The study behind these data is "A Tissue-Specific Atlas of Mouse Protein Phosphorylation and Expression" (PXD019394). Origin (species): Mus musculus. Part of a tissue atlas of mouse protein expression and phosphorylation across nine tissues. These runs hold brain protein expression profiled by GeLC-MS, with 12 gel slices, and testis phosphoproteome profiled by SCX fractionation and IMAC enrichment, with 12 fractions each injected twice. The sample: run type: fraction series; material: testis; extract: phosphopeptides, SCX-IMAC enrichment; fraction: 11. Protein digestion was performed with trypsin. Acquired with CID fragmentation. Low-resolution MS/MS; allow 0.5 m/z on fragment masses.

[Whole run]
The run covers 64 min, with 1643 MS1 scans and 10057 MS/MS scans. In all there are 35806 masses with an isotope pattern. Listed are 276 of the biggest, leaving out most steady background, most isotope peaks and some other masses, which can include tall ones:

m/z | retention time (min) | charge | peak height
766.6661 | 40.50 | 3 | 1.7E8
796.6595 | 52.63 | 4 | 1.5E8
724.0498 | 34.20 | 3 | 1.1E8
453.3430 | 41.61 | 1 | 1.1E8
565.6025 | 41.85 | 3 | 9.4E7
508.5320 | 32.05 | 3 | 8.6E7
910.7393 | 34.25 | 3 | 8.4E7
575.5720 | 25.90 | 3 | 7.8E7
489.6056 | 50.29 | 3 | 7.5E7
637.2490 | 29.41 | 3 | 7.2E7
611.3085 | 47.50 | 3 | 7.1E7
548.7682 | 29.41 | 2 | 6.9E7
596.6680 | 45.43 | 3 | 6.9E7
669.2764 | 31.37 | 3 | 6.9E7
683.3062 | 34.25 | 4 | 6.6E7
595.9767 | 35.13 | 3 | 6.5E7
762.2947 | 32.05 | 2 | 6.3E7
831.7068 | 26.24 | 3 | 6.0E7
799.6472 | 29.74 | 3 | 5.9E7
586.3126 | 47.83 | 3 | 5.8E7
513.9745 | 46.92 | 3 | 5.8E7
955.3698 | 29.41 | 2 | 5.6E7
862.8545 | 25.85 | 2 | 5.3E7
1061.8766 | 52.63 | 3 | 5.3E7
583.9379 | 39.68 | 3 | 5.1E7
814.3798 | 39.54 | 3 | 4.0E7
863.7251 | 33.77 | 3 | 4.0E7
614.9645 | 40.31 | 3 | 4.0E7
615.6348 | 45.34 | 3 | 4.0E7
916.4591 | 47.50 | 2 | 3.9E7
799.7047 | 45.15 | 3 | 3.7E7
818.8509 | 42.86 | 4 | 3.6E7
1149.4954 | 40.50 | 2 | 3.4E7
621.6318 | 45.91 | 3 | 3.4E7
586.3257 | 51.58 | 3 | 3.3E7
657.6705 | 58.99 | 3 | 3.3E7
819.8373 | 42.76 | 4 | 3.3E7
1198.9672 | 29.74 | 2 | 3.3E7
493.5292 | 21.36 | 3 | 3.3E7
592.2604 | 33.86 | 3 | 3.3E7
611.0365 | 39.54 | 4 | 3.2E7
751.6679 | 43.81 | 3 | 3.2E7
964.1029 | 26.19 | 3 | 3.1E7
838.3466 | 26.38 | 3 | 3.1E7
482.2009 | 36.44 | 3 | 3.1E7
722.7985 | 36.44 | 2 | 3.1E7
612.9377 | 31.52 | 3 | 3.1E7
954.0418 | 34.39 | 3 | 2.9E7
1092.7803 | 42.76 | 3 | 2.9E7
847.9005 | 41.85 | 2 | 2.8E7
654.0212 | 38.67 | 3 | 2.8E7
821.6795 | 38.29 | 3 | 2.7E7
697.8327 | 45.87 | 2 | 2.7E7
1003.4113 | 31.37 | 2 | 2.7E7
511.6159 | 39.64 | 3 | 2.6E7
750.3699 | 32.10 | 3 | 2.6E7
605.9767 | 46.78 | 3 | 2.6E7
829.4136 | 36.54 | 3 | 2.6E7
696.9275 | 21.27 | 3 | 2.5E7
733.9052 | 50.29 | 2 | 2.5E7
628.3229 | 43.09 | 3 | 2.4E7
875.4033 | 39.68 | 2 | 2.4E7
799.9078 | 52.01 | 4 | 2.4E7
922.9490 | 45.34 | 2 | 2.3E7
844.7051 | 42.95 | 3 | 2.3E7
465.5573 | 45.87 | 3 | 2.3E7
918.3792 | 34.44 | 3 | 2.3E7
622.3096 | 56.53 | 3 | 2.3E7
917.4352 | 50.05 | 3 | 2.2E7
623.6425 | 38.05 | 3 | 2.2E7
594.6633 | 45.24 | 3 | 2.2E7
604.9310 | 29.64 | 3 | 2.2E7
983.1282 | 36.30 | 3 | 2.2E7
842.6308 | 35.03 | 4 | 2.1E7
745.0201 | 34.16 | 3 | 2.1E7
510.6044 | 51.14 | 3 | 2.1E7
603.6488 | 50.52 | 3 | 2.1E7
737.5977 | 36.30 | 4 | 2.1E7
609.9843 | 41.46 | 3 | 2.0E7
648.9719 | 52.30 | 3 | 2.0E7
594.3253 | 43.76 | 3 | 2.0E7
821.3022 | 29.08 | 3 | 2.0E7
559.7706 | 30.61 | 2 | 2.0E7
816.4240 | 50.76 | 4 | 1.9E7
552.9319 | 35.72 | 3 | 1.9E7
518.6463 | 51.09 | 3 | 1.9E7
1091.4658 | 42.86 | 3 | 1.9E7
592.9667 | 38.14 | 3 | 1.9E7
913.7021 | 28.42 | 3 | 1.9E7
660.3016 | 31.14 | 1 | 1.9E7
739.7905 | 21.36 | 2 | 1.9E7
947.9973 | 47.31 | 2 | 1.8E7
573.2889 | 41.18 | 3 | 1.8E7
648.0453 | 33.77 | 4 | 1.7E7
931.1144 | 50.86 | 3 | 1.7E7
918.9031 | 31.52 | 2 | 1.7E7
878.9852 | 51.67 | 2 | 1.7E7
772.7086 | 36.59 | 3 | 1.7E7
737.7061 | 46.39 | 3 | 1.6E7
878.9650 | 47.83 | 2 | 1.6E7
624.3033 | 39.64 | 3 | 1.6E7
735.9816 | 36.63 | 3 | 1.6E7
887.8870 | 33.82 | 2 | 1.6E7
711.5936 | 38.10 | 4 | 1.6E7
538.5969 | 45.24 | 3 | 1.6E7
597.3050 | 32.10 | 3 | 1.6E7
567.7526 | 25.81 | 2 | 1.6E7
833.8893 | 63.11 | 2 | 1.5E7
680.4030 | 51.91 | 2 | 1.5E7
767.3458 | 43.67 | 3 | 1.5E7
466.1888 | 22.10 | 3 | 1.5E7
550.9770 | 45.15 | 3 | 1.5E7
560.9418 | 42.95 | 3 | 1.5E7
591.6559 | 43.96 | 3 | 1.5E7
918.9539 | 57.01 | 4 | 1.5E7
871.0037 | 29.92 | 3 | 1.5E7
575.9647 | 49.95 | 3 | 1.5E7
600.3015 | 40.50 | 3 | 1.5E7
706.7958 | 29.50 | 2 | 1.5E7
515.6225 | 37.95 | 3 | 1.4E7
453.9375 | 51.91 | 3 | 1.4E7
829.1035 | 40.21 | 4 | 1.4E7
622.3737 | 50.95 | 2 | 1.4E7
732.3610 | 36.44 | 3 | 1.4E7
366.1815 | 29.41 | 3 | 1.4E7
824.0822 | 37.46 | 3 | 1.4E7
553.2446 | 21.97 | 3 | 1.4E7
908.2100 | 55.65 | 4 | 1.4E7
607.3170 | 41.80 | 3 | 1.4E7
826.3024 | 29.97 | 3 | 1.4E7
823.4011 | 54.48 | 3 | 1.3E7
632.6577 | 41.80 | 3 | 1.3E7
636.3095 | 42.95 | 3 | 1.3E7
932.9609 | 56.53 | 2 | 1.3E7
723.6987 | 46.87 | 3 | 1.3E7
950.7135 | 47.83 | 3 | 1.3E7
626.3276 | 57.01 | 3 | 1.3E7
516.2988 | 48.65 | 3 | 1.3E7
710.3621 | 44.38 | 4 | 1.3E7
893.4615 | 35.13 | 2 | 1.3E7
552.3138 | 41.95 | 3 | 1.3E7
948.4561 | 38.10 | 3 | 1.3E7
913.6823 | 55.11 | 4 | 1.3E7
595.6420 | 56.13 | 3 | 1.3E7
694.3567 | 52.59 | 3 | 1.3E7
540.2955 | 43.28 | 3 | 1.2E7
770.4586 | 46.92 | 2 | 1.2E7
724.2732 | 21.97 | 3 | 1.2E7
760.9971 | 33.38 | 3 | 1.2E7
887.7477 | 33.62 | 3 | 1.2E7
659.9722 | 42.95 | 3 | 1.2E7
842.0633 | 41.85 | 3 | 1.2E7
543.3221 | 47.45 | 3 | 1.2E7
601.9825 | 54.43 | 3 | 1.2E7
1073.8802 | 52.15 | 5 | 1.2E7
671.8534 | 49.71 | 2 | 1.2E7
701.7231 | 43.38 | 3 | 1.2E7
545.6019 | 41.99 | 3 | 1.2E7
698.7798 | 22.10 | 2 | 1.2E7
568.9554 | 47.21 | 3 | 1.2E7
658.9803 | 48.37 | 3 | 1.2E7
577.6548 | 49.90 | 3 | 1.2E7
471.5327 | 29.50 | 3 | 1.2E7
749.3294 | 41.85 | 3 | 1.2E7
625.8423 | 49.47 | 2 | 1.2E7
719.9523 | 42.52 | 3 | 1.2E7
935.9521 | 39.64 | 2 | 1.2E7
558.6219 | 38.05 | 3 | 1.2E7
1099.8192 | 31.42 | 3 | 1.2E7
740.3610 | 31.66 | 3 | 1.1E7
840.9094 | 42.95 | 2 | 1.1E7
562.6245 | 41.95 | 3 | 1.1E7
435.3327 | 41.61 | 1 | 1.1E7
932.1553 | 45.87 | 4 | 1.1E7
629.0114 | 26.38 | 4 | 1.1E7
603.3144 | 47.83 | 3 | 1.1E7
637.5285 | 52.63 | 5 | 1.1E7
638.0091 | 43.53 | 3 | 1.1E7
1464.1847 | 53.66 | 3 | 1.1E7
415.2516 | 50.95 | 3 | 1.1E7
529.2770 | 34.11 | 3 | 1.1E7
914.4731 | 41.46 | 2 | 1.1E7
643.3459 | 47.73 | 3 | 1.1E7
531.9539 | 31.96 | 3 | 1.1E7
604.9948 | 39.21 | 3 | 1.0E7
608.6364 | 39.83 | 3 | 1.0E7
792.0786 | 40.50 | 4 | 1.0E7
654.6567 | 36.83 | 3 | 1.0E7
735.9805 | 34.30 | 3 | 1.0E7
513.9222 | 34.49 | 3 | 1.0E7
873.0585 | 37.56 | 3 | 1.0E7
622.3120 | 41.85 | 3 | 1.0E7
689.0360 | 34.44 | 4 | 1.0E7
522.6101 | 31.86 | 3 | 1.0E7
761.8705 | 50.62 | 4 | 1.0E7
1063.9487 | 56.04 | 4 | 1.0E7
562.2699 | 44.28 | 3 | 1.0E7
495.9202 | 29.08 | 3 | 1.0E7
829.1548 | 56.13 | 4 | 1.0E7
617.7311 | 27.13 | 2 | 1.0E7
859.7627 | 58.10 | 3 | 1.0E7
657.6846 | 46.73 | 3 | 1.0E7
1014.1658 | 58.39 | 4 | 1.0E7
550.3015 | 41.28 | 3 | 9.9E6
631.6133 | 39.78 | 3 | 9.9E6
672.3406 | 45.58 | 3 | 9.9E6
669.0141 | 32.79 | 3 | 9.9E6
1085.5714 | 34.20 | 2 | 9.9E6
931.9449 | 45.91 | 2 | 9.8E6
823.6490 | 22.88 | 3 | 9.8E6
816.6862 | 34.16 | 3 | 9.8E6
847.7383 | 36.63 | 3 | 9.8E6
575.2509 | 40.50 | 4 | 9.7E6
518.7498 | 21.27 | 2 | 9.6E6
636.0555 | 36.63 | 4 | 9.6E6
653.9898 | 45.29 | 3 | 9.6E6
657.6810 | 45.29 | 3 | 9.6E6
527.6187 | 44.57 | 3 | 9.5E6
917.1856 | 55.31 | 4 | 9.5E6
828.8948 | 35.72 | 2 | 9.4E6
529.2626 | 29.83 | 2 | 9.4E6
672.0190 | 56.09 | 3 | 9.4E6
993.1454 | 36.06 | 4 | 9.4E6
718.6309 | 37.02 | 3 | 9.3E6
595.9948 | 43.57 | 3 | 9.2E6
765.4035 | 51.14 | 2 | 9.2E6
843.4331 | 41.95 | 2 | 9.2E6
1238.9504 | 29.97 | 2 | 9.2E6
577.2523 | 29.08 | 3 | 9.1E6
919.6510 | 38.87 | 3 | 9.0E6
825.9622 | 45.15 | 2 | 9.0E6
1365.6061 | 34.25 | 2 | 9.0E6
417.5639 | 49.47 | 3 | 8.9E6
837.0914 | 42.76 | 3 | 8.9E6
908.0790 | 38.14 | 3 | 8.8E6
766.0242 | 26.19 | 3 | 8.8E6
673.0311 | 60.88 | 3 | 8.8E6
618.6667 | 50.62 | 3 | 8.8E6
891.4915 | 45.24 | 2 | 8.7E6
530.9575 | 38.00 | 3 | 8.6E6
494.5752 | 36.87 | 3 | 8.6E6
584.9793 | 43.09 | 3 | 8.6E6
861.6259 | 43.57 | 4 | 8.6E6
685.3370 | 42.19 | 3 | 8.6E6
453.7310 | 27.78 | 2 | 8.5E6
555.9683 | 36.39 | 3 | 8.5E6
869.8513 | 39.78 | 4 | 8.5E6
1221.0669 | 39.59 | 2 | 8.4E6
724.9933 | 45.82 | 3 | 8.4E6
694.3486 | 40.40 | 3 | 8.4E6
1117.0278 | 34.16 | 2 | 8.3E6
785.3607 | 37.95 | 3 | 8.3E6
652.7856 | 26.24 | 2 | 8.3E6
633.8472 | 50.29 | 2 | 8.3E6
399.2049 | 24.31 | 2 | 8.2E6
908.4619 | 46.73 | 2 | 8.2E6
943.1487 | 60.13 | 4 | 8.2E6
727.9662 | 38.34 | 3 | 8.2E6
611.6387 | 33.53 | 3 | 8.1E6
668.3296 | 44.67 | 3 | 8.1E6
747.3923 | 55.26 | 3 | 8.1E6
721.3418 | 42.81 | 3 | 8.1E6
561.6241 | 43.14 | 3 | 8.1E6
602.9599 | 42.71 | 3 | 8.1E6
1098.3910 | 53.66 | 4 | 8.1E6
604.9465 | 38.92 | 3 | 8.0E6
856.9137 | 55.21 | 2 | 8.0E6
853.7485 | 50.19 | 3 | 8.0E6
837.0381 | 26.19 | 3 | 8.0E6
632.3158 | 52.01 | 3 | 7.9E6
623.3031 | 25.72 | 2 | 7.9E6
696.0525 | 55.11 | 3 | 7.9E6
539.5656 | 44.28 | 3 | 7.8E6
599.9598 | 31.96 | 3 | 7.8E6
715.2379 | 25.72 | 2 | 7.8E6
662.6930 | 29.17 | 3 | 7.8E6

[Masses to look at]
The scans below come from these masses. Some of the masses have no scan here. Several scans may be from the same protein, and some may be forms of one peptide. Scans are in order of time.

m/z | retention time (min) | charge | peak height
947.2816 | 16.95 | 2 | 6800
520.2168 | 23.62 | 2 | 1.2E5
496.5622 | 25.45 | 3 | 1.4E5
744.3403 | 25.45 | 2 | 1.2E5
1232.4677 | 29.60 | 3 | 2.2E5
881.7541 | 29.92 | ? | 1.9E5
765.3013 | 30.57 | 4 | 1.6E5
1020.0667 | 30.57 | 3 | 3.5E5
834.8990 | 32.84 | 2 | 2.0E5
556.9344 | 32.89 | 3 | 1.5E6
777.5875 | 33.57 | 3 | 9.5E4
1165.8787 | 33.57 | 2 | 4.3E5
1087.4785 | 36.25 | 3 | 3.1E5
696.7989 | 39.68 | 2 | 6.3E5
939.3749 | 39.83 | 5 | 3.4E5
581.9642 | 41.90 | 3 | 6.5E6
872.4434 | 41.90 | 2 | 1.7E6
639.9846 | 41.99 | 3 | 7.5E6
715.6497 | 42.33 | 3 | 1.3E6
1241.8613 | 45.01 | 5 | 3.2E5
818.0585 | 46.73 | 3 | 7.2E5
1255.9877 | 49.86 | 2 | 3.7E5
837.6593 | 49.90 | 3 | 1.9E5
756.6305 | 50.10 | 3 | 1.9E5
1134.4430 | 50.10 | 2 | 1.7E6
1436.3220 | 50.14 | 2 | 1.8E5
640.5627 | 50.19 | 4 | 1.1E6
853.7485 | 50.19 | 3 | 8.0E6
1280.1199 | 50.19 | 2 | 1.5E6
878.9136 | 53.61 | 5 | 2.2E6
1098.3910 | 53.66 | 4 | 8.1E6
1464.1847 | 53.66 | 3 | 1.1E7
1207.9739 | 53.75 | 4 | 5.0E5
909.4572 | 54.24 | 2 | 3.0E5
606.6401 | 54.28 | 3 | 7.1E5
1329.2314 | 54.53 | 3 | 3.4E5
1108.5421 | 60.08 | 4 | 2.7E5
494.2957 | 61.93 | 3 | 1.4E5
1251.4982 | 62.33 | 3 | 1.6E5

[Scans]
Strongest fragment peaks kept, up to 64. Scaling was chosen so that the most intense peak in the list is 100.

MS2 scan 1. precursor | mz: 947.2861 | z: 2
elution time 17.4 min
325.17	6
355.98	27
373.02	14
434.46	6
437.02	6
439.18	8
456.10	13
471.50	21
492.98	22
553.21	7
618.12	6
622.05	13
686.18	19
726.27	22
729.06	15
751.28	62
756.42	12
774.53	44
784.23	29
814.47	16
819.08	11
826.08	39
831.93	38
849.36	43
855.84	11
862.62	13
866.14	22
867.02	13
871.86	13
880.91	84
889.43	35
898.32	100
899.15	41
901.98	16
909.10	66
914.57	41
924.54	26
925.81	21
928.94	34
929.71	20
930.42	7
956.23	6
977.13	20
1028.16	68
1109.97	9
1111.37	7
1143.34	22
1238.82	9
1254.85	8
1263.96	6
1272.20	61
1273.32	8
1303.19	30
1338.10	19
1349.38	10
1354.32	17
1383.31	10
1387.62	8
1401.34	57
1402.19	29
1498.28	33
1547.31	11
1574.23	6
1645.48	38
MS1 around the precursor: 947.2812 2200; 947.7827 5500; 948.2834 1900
Putative peptide: KEDS[Phospho]DEDEDEEDEDD (0.99)
From: Nucleolin (Ncl, P09405)
Peak identities: parent-H3PO4 2+ (898.32); b_14 2+ (880.91); b_8 (1028.16); y_6 (751.28); b_10 (1272.20); b_11 (1401.34); b_13-H3PO4 2+ (774.53); b_13 (1645.48); b_14-H3PO4 2+ (831.93); b_12-H2O (1498.28); b_11-H3PO4 (1303.19); b_11 isotope (1402.19); b_6 (784.23); b_3-NH3 (355.98); y_7 (866.14); y_4 (492.98); b_9 (1143.34); y_8-H2O (977.13); b_6-H3PO4 (686.18); y_11 (1354.32); b_3 (373.02); y_7 isotope (867.02); y_5 (622.05); b_13-H3PO4 (1547.31); b_11-H2O (1383.31); b_10 isotope (1273.32); b_8-H3PO4 (930.42)

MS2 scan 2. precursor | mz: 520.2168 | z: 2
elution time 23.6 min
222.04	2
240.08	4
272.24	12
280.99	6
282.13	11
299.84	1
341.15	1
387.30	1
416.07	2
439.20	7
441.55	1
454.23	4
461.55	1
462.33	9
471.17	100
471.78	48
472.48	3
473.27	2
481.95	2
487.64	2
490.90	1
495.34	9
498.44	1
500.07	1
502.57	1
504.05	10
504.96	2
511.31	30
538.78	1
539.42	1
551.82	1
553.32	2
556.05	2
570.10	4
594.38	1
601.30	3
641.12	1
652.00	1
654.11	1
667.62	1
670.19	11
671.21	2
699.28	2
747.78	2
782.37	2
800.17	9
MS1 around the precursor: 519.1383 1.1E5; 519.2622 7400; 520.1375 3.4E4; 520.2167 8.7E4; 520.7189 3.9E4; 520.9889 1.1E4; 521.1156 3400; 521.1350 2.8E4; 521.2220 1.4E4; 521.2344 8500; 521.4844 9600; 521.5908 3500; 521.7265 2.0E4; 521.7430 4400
Putative peptide: [Gln->pyro-Glu]-QKTEMS[Phospho]PR (0.90)
From: Centromere protein C (Cenpc, P49452)
Peak identities: parent-H3PO4 2+ (471.17); parent-H2O 2+ (511.31); y_2 (272.24); b_6-H3PO4 (670.19); y_6 (800.17); y_3 (439.20); b_2 (240.08); y_4 (570.10); b_6-H3PO4 isotope (671.21)

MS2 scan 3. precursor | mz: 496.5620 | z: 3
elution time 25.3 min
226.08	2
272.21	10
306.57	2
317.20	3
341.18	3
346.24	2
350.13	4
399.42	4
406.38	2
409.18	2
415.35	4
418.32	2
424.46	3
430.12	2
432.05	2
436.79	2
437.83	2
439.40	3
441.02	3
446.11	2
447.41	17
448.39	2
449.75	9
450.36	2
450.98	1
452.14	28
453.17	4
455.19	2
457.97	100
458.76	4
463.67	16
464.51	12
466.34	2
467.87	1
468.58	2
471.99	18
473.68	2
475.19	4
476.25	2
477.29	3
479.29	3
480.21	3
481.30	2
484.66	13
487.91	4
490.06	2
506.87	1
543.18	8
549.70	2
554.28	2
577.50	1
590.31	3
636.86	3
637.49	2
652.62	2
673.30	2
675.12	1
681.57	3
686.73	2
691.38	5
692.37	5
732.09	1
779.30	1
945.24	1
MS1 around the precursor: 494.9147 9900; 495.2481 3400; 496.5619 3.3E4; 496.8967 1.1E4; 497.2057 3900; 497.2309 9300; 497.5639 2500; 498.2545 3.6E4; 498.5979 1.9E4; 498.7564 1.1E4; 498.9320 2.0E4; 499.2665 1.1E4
Putative peptide: SKSSSLTSS[Phospho]PEAAR (0.90); SKSSSLTS[Phospho]SPEAAR (0.05)
The peaks do not settle the modification site.
From: PACRG-like protein (Pacrgl, Q9D3X5)
Peak identities (first sequence): y_5 2+ (272.21); y_8 2+ (449.75); y_5 (543.18); b_7 (691.38); y_7-H3PO4 2+ (350.13); y_7 2+ (399.42); b_6 (590.31); y_3 (317.20); y_12 2+ (636.86); b_5 (477.29); b_9-H3PO4 2+ (424.46); y_4 (446.11)

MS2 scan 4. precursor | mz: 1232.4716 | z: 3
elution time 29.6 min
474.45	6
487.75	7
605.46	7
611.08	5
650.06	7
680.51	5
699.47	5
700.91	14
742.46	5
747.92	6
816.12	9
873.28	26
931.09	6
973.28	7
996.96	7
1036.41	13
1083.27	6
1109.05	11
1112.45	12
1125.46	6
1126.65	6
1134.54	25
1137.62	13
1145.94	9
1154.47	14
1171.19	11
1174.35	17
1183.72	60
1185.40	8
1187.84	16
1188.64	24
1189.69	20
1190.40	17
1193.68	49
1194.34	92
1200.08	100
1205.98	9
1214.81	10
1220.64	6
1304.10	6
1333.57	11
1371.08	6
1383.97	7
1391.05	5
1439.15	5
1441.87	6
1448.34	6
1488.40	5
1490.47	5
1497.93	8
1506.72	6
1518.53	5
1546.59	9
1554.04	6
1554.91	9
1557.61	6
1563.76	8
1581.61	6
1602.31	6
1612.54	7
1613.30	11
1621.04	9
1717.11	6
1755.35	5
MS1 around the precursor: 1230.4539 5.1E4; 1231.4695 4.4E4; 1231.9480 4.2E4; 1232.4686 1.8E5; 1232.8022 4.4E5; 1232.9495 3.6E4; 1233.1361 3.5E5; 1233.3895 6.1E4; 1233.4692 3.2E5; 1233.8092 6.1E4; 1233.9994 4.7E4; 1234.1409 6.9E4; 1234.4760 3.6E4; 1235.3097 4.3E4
Putative peptide: VSS[Phospho]TDDEDTC[Carbamidomethyl]QAGC[Carbamidomethyl]TEDDETSHSDRDIDNNVK (0.40); VS[Phospho]STDDEDTC[Carbamidomethyl]QAGC[Carbamidomethyl]TEDDETSHSDRDIDNNVK (0.40); VSST[Phospho]DDEDTC[Carbamidomethyl]QAGC[Carbamidomethyl]TEDDETSHSDRDIDNNVK (0.15)
The peaks do not settle the modification site.
From: Testis-specific protein TSX (Tsx, P70675)
Peak identities (first sequence): parent-H3PO4 3+ (1200.08); b_21-H2O 2+ or b_31 3+ (1183.72); y_31-H2O 3+ (1193.68); y_15 2+ (873.28); b_10 (1190.40); y_20 2+ (1154.47); y_18-H2O 2+ or b_27 3+ (1036.41); y_23 2+ (1333.57); y_27-H2O 2+ or y_27-NH3 2+ (1554.91); y_28 2+ (1621.04); y_27 2+ (1563.76); b_26 2+ or y_26-NH3 2+ (1497.93); y_24 2+ (1383.97); y_25 2+ (1441.87); y_19 2+ (1125.46); b_27 2+ (1554.04); y_4 (474.45); b_26-H3PO4 2+ (1448.34); y_30 2+ (1755.35); b_25-H3PO4 2+ (1391.05)

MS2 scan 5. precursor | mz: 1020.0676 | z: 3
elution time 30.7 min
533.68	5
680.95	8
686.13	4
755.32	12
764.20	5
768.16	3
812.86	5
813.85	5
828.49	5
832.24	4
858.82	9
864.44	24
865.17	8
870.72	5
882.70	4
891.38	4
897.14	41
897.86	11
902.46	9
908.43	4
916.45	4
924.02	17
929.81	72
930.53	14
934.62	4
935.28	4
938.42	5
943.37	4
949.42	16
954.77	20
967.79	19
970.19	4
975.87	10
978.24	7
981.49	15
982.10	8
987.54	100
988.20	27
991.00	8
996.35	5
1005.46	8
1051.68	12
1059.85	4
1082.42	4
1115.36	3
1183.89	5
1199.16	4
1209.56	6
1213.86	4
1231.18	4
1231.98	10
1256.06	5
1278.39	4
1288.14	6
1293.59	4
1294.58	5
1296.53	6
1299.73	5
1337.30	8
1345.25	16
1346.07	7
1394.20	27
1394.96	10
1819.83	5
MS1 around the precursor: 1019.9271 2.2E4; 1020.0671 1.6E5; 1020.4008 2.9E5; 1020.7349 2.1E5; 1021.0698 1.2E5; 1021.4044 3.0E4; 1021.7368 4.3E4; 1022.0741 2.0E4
Putative peptide: ASIPQTDEDS[Phospho]T[Phospho]EDS[Phospho]EEEARKQPVEK (0.85); ASIPQT[Phospho]DEDST[Phospho]EDS[Phospho]EEEARKQPVEK (0.05)
The peaks do not settle the modification site.
From: RIKEN cDNA 4933409G03 gene (4933409G03Rik, A0ABJ3HP05)
Peak identities (first sequence): parent-H3PO4 3+ (987.54); y_22 3+ (929.81); y_22-H3PO4 3+ or y_21 3+ (897.14); b_16 2+ (988.20); y_22 2+ (1394.20); y_15 2+ or y_23 3+ (967.79); y_22-H3PO4 2+ or y_21 2+ (1345.25); y_12 2+ (755.32); y_16 2+ (1051.68); b_14 2+ (858.82); y_21-H3PO4 2+ (1296.53); y_13 2+ (812.86); y_14-H3PO4 2+ (828.49); y_13-H3PO4 2+ (764.20); y_19 2+ (1231.18); b_22-H3PO4 2+ (1293.59); y_17-H3PO4 2+ (1059.85)

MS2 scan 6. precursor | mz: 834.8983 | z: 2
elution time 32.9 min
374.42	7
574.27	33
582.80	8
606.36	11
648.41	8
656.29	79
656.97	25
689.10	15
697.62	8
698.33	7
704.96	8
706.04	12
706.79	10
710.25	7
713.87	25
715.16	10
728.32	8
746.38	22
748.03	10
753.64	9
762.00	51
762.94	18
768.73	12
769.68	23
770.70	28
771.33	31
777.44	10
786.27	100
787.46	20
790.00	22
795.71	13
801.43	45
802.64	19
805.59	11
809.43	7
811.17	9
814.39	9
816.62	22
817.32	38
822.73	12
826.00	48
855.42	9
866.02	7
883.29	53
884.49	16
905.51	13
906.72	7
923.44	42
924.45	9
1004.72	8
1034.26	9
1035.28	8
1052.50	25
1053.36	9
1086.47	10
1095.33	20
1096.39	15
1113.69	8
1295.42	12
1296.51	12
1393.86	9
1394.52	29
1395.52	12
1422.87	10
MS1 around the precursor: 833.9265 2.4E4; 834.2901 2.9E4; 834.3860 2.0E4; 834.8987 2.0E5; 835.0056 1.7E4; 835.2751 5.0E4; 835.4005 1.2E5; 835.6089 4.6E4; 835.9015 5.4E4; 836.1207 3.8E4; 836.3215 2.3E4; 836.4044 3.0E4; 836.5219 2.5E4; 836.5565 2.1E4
Putative peptide: [Acetyl]-SLDMKEHPDAEVQK (0.99)
From: Thiopurine S-methyltransferase (Tpmt, O55060)
Peak identities: y_7 (786.27); y_11 2+ (656.29); b_7 (883.29); b_13 2+ (762.00); parent-H2O 2+ (826.00); y_8 (923.44); y_5 (574.27); b_12 (1394.52); y_9 (1052.50); y_12 2+ (713.87); b_6 (746.38); y_7 isotope (787.46); b_9 (1095.33); b_7 isotope (884.49); y_6 (689.10); b_9 isotope (1096.39); b_11 (1295.42); b_11 isotope (1296.51); b_12 isotope (1395.52); y_9 isotope (1053.36); y_8 isotope (924.45); b_6-H2O (728.32); b_11 2+ (648.41); y_3 (374.42)

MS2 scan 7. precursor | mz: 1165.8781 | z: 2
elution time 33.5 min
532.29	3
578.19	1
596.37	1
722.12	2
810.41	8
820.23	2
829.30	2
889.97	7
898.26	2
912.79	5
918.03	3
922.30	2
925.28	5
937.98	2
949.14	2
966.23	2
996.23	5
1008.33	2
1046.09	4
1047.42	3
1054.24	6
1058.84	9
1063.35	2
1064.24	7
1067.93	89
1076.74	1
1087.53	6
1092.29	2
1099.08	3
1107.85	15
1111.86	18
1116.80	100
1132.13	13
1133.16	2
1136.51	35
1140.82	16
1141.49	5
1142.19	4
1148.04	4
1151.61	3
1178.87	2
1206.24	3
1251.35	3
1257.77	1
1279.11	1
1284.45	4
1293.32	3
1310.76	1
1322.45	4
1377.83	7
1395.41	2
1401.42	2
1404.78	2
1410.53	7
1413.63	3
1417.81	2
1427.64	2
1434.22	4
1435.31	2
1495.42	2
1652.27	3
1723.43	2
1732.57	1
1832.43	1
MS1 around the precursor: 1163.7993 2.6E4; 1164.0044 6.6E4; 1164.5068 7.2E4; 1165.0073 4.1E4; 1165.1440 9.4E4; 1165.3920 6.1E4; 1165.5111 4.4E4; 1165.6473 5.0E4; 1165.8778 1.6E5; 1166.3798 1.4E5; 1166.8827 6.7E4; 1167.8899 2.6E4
Putative peptide: [Gln->pyro-Glu]-QIDS[Phospho]S[Phospho]EDEDDEDYDNDKR (0.99)
From: Chromodomain-helicase-DNA-binding protein 1 (Chd1, P40201)
Peak identities: parent-H3PO4 2+ (1116.80); y_6 (810.41); b_9-H3PO4 (1064.24); y_8 (1054.24); y_7 (925.28); y_15 2+ (996.23); y_14 2+ (912.79); y_10 (1284.45); y_11 (1413.63); b_8 (1047.42); b_7 (918.03); y_4 (532.29); b_7-H3PO4 (820.23); y_13 2+ (829.30); b_8-H3PO4 (949.14)

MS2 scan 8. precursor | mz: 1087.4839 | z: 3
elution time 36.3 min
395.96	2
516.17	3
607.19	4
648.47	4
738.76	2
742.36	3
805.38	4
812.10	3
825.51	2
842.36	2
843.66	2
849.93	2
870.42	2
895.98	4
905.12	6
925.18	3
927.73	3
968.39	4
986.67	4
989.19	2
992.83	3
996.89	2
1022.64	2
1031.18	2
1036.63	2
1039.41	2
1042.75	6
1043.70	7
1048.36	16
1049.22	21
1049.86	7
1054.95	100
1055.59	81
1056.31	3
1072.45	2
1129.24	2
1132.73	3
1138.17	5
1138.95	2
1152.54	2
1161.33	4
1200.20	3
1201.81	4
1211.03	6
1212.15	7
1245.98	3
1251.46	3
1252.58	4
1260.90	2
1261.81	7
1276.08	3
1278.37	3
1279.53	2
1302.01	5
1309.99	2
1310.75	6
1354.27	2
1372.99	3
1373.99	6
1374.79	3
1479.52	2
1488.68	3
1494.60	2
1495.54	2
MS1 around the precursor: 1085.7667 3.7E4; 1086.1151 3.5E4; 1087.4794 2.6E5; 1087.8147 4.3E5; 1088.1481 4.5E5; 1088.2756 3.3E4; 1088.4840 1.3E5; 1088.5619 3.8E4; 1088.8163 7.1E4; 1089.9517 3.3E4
Putative peptide: GLNEEVVTGS[Phospho]GKNSWKSETEGGESSDSQGPK (0.50); GLNEEVVTGSGKNS[Phospho]WKSETEGGESSDSQGPK (0.30); GLNEEVVTGSGKNSWKS[Phospho]ETEGGESSDSQGPK (0.15)
The peaks do not settle the modification site.
From: ATP-dependent RNA helicase DDX4 (Ddx4, Q61496)
Peak identities (first sequence): parent-H3PO4 3+ (1054.95); b_10-NH3 (1049.22); y_11 (1048.36); y_17 2+ (905.12); y_8 (805.38); b_10-H3PO4 (968.39); y_28 2+ (1488.68); y_16 2+ (812.10); y_5 (516.17); y_22-H3PO4 2+ (1132.73); y_15 isotope (1495.54); y_15 (1494.60); b_8 (842.36)

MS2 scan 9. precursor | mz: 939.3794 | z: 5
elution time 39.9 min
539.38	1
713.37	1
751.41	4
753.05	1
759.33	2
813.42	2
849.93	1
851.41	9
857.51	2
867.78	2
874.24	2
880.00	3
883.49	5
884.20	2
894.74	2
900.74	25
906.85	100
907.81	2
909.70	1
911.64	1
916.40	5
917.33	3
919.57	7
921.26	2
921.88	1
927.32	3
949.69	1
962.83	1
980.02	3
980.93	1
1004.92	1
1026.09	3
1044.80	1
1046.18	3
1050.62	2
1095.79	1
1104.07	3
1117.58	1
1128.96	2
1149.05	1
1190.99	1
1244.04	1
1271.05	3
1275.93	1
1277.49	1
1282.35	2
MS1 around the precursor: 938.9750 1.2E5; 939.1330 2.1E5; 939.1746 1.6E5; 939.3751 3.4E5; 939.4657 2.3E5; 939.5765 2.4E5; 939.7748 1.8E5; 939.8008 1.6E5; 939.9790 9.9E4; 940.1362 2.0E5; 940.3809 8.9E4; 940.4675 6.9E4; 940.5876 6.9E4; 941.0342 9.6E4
Putative peptide: unknown

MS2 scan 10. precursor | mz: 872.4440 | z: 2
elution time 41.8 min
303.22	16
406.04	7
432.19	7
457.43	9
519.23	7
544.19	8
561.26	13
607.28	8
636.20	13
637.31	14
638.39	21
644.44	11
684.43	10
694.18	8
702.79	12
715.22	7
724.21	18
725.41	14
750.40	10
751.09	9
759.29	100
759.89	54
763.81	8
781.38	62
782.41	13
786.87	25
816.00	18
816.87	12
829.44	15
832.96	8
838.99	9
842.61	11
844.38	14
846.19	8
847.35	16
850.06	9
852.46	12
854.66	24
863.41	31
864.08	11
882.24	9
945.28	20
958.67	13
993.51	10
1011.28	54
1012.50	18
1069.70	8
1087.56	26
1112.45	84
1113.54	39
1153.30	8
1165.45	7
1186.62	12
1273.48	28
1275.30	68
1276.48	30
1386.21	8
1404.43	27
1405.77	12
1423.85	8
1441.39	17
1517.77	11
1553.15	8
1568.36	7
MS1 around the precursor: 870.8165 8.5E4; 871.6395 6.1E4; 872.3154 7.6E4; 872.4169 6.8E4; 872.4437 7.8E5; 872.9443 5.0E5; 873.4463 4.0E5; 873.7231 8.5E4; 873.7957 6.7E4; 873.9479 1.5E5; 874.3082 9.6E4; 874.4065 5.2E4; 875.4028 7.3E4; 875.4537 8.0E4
Putative peptide: LLLEYTETGYEEKR (0.99)
From: Glutathione S-transferase Mu 6 (Gstm6, O35660)
Peak identities: y_12 2+ (759.29); y_9 (1112.45); y_10 (1275.30); y_6 (781.38); y_8 (1011.28); y_9 isotope (1113.54); parent-H2O 2+ (863.41); y_10 isotope (1276.48); y_11 (1404.43); y_10 2+ (638.39); b_8-H2O (945.28); y_5 (724.21); y_13 2+ (816.00); b_12 (1441.39); y_2 (303.22); b_7-H2O (844.38); y_6 isotope (782.41); y_4 (561.26); y_11 2+ (702.79); y_12 (1517.77); y_7 (882.24); y_4-NH3 (544.19); b_6-H2O (715.22); y_3 (432.19); b_10-H2O (1165.45)

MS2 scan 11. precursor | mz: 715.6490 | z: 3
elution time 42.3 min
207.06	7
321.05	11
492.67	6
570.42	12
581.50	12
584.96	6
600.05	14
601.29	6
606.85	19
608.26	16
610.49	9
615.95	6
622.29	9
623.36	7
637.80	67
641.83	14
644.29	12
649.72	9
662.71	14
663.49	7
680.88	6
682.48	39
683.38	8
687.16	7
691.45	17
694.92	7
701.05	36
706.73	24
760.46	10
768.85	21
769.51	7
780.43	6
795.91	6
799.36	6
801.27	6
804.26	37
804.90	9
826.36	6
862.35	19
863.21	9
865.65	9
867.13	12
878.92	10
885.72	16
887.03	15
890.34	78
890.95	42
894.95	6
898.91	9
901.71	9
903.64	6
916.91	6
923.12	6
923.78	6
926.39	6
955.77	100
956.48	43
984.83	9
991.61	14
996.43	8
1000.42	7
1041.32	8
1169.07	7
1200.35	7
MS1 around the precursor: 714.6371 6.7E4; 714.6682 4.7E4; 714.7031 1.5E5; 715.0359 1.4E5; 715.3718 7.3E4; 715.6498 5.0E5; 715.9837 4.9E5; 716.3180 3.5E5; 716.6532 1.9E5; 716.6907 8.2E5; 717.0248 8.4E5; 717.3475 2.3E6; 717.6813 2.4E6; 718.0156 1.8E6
Putative peptide: YAMGDAPDYDRSQWLNDK (0.99)
From: Glutathione S-transferase Mu 6 (Gstm6, O35660)
Peak identities: y_16 2+ (955.77); y_7 or y_15 2+ (890.34); y_16 3+ (637.80); y_13 2+ (804.26); y_12 2+ (768.85); y_14 2+ (862.35); b_15 2+ (885.72); y_17 2+ (991.61); y_10 2+ or b_12-H2O 2+ (662.71); y_9 2+ (581.50); a_2 (207.06); b_9 2+ (492.67)

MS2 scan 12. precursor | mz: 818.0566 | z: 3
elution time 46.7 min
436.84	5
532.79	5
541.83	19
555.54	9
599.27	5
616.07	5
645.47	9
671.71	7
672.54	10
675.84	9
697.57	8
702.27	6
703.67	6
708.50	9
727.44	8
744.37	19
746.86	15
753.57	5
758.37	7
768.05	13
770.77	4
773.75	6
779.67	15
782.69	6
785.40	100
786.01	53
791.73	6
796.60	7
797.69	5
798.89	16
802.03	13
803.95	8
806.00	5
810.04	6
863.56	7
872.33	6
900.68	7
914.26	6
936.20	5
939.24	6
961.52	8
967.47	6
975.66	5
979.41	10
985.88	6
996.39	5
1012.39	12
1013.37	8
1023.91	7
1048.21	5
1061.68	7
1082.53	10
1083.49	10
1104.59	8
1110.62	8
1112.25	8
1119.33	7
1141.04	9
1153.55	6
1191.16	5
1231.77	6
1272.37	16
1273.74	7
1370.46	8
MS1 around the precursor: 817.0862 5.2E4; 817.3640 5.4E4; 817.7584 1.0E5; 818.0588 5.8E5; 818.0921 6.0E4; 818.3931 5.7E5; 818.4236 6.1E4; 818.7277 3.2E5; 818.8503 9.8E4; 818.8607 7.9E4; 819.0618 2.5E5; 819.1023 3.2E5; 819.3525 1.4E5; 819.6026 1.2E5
Putative peptide: TLDRS[Phospho]GDLGDMEPLKGAPLMQK (0.75); T[Phospho]LDRSGDLGDMEPLKGAPLMQK (0.20)
The peaks do not settle the modification site.
From: Catenin delta-1 (Ctnnd1, P30999)
Peak identities (first sequence): parent-H3PO4 3+ (785.40); y_7 (744.37); y_10 2+ (541.83); y_20 3+ (746.86); b_10-H3PO4 (1012.39); y_10 (1082.53); y_19 3+ (708.50); b_18 3+ (645.47); y_20-H2O 2+ or b_10 (1110.62); b_7-H3PO4 or y_7-NH3 (727.44); b_21-H3PO4 2+ (1104.59); b_12 (1370.46); b_10-H3PO4 isotope (1013.37); y_17 2+ (900.68); b_19 2+ (1023.91); b_21 2+ (1153.55); y_5-NH3 (599.27); y_8 2+ (436.84)

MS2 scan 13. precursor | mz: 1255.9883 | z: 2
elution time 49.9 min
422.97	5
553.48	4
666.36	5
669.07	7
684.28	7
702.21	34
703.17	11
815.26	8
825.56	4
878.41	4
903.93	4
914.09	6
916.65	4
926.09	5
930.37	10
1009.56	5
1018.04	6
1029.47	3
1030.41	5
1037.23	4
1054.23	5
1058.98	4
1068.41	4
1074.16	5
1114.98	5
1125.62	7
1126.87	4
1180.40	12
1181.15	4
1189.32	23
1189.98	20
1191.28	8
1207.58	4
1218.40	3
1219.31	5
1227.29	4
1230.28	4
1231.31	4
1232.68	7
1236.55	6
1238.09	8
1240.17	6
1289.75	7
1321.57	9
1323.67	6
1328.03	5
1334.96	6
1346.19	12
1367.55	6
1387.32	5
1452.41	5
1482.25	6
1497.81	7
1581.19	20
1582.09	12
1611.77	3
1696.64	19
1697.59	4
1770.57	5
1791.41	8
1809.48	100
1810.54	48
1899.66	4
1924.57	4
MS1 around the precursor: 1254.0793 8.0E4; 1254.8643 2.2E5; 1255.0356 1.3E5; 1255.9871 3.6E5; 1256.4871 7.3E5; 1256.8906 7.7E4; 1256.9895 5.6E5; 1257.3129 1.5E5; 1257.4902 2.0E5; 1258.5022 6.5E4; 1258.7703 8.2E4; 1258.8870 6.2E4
Putative peptide: FSEMMDHMGGDEDVDLPEVDGAD (0.99)
From: Prostaglandin E synthase 3 (Ptges3, Q9R0Q7)
Peak identities: b_16 (1809.48); b_16 isotope (1810.54); y_7 (702.21); b_22 2+ (1189.32); b_14 (1581.19); b_15 (1696.64); b_22-H2O 2+ (1180.40); b_14 isotope (1582.09); y_7 isotope (703.17); y_9 (930.37); y_8 (815.26); b_16-H2O (1791.41); b_12 (1367.55); b_13 (1482.25); y_17 (1770.57); b_7 (878.41); b_15 isotope (1697.59); y_10 (1029.47)

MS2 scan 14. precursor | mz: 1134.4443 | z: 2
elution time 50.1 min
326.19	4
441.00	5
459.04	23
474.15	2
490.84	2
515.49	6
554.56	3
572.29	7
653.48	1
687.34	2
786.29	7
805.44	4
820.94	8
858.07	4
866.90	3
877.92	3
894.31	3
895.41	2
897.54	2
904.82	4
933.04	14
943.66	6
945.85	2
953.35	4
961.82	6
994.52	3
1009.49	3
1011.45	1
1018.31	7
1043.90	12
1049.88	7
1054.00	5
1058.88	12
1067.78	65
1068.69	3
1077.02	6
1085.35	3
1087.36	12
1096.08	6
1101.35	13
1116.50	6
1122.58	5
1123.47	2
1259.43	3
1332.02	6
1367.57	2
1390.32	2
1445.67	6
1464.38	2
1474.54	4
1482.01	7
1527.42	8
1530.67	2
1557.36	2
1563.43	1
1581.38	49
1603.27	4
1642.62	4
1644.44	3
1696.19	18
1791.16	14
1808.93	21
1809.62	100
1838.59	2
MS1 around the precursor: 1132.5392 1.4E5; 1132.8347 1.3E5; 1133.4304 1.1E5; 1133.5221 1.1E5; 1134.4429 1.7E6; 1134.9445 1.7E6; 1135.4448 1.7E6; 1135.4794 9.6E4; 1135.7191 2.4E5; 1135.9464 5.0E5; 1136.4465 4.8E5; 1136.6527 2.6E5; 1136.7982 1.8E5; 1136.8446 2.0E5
Relative to scan 13, this peptide measures about 243.09 Da lighter. The peaks in common include that scan's b_14, b_15 and b_16. Shifted by that mass, divided by the ion's charge: scan 13's b_22 2+ to 1067.78 (b_19 2+ here), y_7 to 459.04 (y_4 here), y_8 to 572.29 (y_5 here), y_10 to 786.29 (y_7 here), y_17 to 1527.42 (y_14 here).
Putative peptide: FSEMMDHMGGDEDVDLPEVD (0.99)
From: Prostaglandin E synthase 3 (Ptges3, Q9R0Q7)
Peak identities: b_16 (1809.62); b_19 2+ (1067.78); b_14 (1581.38); y_4 (459.04); b_15 (1696.19); b_19-H2O 2+ (1058.88); y_14 (1527.42); y_7 (786.29); y_5 (572.29); y_4-H2O (441.00); y_15 (1642.62); y_12 (1259.43); y_13 (1390.32); b_13-H2O (1464.38); b_14-H2O (1563.43)

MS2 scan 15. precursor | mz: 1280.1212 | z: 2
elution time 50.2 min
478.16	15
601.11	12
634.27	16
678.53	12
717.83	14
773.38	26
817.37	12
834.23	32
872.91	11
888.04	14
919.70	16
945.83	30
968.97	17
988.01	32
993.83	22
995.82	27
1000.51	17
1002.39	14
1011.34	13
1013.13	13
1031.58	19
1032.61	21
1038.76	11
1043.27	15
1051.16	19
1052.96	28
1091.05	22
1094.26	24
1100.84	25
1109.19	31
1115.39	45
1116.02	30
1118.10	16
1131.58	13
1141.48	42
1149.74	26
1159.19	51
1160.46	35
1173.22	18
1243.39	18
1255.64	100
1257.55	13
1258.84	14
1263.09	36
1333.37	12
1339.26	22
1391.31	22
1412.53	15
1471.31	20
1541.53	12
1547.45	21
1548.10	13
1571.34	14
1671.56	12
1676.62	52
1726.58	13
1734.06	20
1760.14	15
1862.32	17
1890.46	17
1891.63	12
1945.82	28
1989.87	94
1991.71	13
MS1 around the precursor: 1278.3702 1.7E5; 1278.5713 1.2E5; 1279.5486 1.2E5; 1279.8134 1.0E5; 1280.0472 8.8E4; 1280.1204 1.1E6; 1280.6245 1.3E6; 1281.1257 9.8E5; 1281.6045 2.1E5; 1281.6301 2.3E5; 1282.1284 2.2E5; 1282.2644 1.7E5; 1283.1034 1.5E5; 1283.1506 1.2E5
Putative peptide: LTDTERGEEEEEEETLVNIVPK (0.99)
From: Radial spoke head 1 homolog (Rsph1, Q8VIG3)
Peak identities: b_17 (1989.87); b_14 (1676.62); y_19 2+ (1115.39); y_10 (1141.48); b_10 (1160.46); b_19 2+ (1109.19); b_16 2+ (945.83); b_7 (773.38); b_13 (1547.45); y_20 2+ (1173.22); y_17 2+ (1000.51)

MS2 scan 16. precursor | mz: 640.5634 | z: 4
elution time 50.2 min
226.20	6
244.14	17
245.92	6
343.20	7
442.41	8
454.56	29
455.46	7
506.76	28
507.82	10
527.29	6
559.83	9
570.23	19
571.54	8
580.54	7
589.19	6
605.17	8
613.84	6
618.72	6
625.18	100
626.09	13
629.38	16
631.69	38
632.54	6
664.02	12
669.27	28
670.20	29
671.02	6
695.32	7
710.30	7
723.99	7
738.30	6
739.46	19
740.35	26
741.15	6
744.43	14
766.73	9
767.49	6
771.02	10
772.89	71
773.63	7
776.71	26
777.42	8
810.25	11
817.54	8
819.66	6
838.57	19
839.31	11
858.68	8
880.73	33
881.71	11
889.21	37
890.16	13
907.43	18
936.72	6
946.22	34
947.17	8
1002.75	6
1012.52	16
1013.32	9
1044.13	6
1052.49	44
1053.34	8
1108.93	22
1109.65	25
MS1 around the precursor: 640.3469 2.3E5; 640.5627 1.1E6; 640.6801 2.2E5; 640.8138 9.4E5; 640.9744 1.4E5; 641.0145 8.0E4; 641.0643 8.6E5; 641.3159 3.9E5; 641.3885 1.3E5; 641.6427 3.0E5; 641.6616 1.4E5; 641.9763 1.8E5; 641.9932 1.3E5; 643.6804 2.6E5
Putative peptide: LTDTERGEEEEEEETLVNIVPK (0.99)
From: Radial spoke head 1 homolog (Rsph1, Q8VIG3)
Peak identities: b_18 2+ (1052.49); b_15 2+ (889.21); b_16 2+ (946.22); b_15-H2O 2+ or b_15-NH3 2+ (880.73); y_9 2+ (506.76); y_6 (669.27); b_19 2+ (1108.93); b_14 2+ (838.57); y_5 (570.23); y_2 (244.14); y_9 (1012.52); y_8 2+ (442.41); y_3 (343.20); y_2-H2O (226.20)

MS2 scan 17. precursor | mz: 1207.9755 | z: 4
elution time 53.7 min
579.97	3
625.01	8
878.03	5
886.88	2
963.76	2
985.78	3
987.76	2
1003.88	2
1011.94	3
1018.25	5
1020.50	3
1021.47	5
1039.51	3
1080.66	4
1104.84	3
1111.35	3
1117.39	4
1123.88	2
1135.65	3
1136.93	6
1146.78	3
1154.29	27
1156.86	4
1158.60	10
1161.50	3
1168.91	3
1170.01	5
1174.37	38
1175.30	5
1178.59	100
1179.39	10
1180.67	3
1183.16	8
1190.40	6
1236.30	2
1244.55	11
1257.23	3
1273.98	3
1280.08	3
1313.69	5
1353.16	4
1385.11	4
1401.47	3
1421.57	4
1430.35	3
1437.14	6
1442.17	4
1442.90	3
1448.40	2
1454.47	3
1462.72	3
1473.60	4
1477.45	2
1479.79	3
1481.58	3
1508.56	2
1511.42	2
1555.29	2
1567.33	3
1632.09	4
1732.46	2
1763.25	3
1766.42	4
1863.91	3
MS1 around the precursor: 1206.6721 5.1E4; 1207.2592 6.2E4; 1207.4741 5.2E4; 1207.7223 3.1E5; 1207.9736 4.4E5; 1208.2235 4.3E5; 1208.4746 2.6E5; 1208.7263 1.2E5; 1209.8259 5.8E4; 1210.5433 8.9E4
Putative peptide: unknown

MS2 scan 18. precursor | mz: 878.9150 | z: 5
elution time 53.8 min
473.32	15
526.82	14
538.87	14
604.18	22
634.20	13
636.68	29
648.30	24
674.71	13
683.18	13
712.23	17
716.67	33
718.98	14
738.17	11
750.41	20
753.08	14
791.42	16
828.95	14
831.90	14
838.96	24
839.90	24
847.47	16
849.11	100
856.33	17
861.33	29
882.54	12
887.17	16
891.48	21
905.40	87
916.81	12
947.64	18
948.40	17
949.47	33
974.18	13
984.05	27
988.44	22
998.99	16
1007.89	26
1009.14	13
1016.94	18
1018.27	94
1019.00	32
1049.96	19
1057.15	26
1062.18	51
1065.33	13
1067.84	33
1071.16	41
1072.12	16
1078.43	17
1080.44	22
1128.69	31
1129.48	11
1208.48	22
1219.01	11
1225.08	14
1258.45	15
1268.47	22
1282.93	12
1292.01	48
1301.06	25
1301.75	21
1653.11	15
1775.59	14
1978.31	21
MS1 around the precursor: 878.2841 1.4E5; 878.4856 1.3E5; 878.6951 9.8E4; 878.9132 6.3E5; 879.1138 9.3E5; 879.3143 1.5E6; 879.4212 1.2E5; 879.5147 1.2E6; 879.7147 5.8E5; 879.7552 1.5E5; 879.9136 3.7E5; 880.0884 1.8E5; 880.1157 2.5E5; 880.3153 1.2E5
Putative peptide: FSEMMDHMGGDEDVDLPEVDGADDDS[Phospho]QDS[Phospho]DDEKMPDLE (0.90)
From: Prostaglandin E synthase 3 (Ptges3, Q9R0Q7)
Peak identities: b_15 2+ (849.11); b_18 2+ (1018.27); b_16 2+ (905.40); y_18 2+ (1071.16); b_19 2+ (1067.84); y_19 2+ (1128.69); y_7 (861.33); y_5 (604.18); b_14 2+ (791.42); y_4 (473.32); y_10 (1258.45)

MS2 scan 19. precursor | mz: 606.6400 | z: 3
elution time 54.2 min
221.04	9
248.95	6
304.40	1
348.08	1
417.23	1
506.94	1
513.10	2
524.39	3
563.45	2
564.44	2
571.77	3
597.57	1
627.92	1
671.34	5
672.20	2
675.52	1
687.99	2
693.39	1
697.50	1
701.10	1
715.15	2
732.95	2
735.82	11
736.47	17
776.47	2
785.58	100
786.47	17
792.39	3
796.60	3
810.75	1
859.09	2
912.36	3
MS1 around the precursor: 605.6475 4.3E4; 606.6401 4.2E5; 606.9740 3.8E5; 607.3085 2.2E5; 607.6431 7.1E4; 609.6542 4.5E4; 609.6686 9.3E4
Putative peptide: TFVEESIYREFLER (0.99)
From: Aldehyde dehydrogenase X, mitochondrial (Aldh1b1, Q9CZS1)
Peak identities: y_12 2+ (785.58); y_11 2+ (735.82); a_2 (221.04); b_2 (248.95); y_10 2+ (671.34)

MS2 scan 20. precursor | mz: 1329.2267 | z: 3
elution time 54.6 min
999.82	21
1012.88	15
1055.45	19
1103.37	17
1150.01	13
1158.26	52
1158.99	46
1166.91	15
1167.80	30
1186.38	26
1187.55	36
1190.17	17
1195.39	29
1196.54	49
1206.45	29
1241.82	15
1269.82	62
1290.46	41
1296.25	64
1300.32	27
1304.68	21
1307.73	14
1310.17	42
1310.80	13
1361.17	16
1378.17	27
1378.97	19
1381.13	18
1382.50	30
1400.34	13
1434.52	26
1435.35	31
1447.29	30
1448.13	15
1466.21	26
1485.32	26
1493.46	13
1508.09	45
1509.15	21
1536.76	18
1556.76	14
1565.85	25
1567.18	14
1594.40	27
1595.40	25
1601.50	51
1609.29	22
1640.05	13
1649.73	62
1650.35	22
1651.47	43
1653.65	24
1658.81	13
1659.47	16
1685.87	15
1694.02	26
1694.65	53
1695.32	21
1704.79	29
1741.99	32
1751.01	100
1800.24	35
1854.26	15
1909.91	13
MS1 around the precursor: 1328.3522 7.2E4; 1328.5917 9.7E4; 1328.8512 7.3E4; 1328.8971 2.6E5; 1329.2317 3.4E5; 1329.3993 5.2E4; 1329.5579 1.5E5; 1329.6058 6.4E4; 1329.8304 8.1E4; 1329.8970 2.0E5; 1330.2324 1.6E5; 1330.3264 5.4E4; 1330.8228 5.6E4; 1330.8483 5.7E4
Putative peptide: SPSIVLADADMEHAVDQC[Carbamidomethyl]HEALFFNMGQC[Carbamidomethyl]C[Carbamidomethyl]C[Carbamidomethyl]AGSR with an M+2 precursor (0.85); SPSIVLADADMEHAVDQC[Carbamidomethyl]HEALFFN[Deamidated]MGQC[Carbamidomethyl]C[Carbamidomethyl]C[Carbamidomethyl]AGSR with an M+1 precursor (0.10)
The extra dalton could be deamidation or an isotope peak.
From: Aldehyde dehydrogenase X, mitochondrial (Aldh1b1, Q9CZS1)
Peak identities (first sequence): y_30 2+ (1751.01); y_29 2+ (1694.65); y_27 2+ (1601.50); y_25 2+ (1508.09); b_16 (1651.47); y_31 2+ (1800.24); y_12 (1447.29); b_22 2+ (1195.39); y_23 2+ (1378.17); y_11 (1300.32); y_13 (1594.40); y_10 or b_22-H2O 2+ (1186.38); y_26 2+ (1565.85); y_13 isotope (1595.40); b_20 2+ or y_18 2+ (1103.37); y_12 isotope (1448.13); y_19 2+ (1166.91); b_27 2+ (1493.46); y_28 2+ (1658.81)

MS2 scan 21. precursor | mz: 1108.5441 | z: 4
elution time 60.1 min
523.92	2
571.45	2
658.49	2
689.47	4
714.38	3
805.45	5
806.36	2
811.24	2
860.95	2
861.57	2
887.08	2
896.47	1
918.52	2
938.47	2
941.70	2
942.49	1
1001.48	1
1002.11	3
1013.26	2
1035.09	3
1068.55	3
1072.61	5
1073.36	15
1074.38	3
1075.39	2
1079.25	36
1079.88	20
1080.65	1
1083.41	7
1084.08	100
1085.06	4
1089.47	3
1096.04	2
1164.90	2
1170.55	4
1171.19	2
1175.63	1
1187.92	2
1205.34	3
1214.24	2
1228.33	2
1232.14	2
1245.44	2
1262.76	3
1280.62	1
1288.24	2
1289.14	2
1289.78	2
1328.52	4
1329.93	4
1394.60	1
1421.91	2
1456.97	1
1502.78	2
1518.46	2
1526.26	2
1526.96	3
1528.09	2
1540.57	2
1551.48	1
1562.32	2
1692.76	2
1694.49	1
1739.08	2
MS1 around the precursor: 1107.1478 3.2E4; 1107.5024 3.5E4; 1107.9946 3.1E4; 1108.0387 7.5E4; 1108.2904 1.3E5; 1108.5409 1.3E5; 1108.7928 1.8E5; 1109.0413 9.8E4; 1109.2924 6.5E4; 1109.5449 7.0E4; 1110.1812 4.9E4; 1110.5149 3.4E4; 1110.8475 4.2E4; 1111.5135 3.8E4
Putative peptide: unidentified

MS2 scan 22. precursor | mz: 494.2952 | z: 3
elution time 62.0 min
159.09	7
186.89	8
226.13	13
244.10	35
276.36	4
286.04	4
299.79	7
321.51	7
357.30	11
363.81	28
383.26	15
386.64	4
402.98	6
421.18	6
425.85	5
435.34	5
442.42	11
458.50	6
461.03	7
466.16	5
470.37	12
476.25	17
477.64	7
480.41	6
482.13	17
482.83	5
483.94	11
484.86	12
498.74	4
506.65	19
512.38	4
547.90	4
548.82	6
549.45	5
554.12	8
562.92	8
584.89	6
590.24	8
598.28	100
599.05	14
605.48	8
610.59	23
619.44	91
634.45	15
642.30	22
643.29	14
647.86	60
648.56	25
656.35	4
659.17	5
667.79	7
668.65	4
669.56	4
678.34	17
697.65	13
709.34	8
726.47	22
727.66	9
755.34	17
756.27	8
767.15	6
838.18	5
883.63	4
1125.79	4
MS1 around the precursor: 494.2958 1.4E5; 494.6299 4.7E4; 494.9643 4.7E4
Putative peptide: DAVKDLLQQLLPK (0.99)
From: General transcription factor IIH subunit 1 (Gtf2h1, Q9DBA9)
Peak identities: y_5 (598.28); b_11 2+ (619.44); y_11 2+ (647.86); y_2 (244.10); y_6 2+ (363.81); b_11-H2O 2+ (610.59); b_6 (642.30); y_6 (726.47); b_9 2+ (506.65); b_7 (755.34); y_2-H2O (226.13); y_4 (470.37); y_3 (357.30); b_8 2+ (442.42); y_6 isotope (727.66); b_7 isotope (756.27); b_2 (186.89); b_10 2+ (562.92); a_2 (159.09); b_12 2+ (667.79); y_5 2+ (299.79); b_3 (286.04); b_8 (883.63)

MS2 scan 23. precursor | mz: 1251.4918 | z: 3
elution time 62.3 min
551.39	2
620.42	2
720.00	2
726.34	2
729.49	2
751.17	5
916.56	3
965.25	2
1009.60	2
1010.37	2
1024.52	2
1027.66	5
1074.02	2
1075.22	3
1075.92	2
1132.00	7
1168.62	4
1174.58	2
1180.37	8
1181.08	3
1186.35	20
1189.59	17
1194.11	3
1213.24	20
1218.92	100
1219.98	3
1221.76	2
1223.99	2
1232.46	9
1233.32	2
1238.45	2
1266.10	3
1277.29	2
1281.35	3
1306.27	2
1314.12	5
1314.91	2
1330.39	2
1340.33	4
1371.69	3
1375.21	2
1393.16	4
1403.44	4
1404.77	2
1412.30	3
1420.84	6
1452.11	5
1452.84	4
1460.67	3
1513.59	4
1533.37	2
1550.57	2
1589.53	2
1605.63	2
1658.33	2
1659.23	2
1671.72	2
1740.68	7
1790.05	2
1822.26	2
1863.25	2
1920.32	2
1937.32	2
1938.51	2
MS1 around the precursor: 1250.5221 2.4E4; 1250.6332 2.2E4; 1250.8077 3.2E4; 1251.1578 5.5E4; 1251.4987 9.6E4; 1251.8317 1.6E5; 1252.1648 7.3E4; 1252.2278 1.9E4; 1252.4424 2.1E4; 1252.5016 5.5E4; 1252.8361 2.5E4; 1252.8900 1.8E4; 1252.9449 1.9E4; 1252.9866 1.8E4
Putative peptide: AKLNWLSVDFN[Deamidated]NWKDWEDDS[Phospho]DEDMS[Phospho]NFDR (0.60); AKLNWLSVDFNN[Deamidated]WKDWEDDS[Phospho]DEDMS[Phospho]NFDR (0.25); another sequence or form (0.15)
From: Prostaglandin E synthase 3 (Ptges3, Q9R0Q7)
Peak identities (first sequence): parent-H3PO4 3+ (1218.92); b_19 2+ (1189.59); y_18 2+ (1232.46); b_19-H2O 2+ (1180.37); b_28-H3PO4 2+ (1740.68); b_18 2+ (1132.00); y_21 2+ (1420.84); b_9 (1027.66); b_23 2+ (1452.84); y_12 (1605.63); b_10 (1174.58); y_10-H3PO4 (1277.29); y_10 (1375.21)

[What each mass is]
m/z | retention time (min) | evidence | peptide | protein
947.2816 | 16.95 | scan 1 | KEDS[Phospho]DEDEDEEDEDD | Ncl
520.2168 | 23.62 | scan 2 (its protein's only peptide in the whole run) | [Gln->pyro-Glu]-QKTEMS[Phospho]PR | Cenpc (rests on one peptide)
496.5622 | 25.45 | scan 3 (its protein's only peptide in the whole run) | SKSSSLTSS[Phospho]PEAAR (site uncertain) | Pacrgl (rests on one peptide)
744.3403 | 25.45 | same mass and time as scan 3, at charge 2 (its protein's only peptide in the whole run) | SKSSSLTSS[Phospho]PEAAR (site uncertain) | Pacrgl (rests on one peptide)
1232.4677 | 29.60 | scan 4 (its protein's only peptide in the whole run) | VSS[Phospho]TDDEDTC[Carbamidomethyl]QAGC[Carbamidomethyl]TEDDETSHSDRDIDNNVK (site uncertain) | Tsx (rests on one peptide)
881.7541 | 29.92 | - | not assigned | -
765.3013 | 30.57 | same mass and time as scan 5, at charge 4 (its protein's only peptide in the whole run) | ASIPQTDEDS[Phospho]T[Phospho]EDS[Phospho]EEEARKQPVEK (site uncertain) | RIKEN cDNA 4933409G03 gene (A0ABJ3HP05) (rests on one peptide)
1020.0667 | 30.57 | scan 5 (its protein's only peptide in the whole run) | ASIPQTDEDS[Phospho]T[Phospho]EDS[Phospho]EEEARKQPVEK (site uncertain) | RIKEN cDNA 4933409G03 gene (A0ABJ3HP05) (rests on one peptide)
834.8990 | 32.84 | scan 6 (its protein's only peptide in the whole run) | [Acetyl]-SLDMKEHPDAEVQK | Tpmt (rests on one peptide)
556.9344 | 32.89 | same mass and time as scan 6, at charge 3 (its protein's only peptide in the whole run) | [Acetyl]-SLDMKEHPDAEVQK | Tpmt (rests on one peptide)
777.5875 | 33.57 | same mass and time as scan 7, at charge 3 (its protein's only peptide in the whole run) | [Gln->pyro-Glu]-QIDS[Phospho]S[Phospho]EDEDDEDYDNDKR | Chd1 (rests on one peptide)
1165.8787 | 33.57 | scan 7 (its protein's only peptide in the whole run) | [Gln->pyro-Glu]-QIDS[Phospho]S[Phospho]EDEDDEDYDNDKR | Chd1 (rests on one peptide)
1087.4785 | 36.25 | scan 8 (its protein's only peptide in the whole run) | GLNEEVVTGS[Phospho]GKNSWKSETEGGESSDSQGPK (site uncertain) | Ddx4 (rests on one peptide)
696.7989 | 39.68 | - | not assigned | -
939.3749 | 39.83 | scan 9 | not assigned | -
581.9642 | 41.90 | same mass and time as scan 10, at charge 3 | LLLEYTETGYEEKR | Gstm6
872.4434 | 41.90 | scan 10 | LLLEYTETGYEEKR | Gstm6
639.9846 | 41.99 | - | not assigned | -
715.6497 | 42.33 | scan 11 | YAMGDAPDYDRSQWLNDK | Gstm6
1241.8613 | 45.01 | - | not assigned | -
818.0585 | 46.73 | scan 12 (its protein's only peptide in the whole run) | TLDRS[Phospho]GDLGDMEPLKGAPLMQK (site uncertain) | Ctnnd1 (rests on one peptide)
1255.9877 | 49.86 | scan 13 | FSEMMDHMGGDEDVDLPEVDGAD | Ptges3
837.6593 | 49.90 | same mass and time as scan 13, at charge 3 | FSEMMDHMGGDEDVDLPEVDGAD | Ptges3
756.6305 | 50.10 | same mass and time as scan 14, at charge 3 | FSEMMDHMGGDEDVDLPEVD | Ptges3
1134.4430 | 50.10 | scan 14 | FSEMMDHMGGDEDVDLPEVD | Ptges3
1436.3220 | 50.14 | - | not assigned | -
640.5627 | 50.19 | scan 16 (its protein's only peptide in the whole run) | LTDTERGEEEEEEETLVNIVPK | Rsph1 (rests on one peptide)
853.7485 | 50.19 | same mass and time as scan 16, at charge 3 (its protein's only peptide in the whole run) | LTDTERGEEEEEEETLVNIVPK | Rsph1 (rests on one peptide)
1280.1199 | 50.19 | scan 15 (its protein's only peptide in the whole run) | LTDTERGEEEEEEETLVNIVPK | Rsph1 (rests on one peptide)
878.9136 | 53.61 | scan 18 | FSEMMDHMGGDEDVDLPEVDGADDDS[Phospho]QDS[Phospho]DDEKMPDLE | Ptges3
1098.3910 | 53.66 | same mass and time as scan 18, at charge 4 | FSEMMDHMGGDEDVDLPEVDGADDDS[Phospho]QDS[Phospho]DDEKMPDLE | Ptges3
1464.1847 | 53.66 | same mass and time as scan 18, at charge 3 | FSEMMDHMGGDEDVDLPEVDGADDDS[Phospho]QDS[Phospho]DDEKMPDLE | Ptges3
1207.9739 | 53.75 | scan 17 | not assigned | -
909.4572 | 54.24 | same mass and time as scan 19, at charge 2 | TFVEESIYREFLER | Aldh1b1
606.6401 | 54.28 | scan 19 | TFVEESIYREFLER | Aldh1b1
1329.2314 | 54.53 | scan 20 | SPSIVLADADMEHAVDQC[Carbamidomethyl]HEALFFNMGQC[Carbamidomethyl]C[Carbamidomethyl]C[Carbamidomethyl]AGSR with an M+2 precursor | Aldh1b1
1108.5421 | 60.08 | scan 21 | not assigned | -
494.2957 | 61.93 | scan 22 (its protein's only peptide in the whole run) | DAVKDLLQQLLPK | Gtf2h1 (rests on one peptide)
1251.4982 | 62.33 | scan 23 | AKLNWLSVDFN[Deamidated]NWKDWEDDS[Phospho]DEDMS[Phospho]NFDR (uncertain) | Ptges3

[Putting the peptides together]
- Scans 10 and 11: 2 peptides of Glutathione S-transferase Mu 6 (Gstm6, O35660). These scans cover residues 19-50 of its 218 residues.
- Scans 13, 14, 18 and 23: 4 peptides of Prostaglandin E synthase 3 (Ptges3, Q9R0Q7). These scans cover residues 94-160 of its 160 residues.
- Scans 19 and 20: 2 peptides of Aldehyde dehydrogenase X, mitochondrial (Aldh1b1, Q9CZS1). These scans cover residues 292-340 of its 519 residues.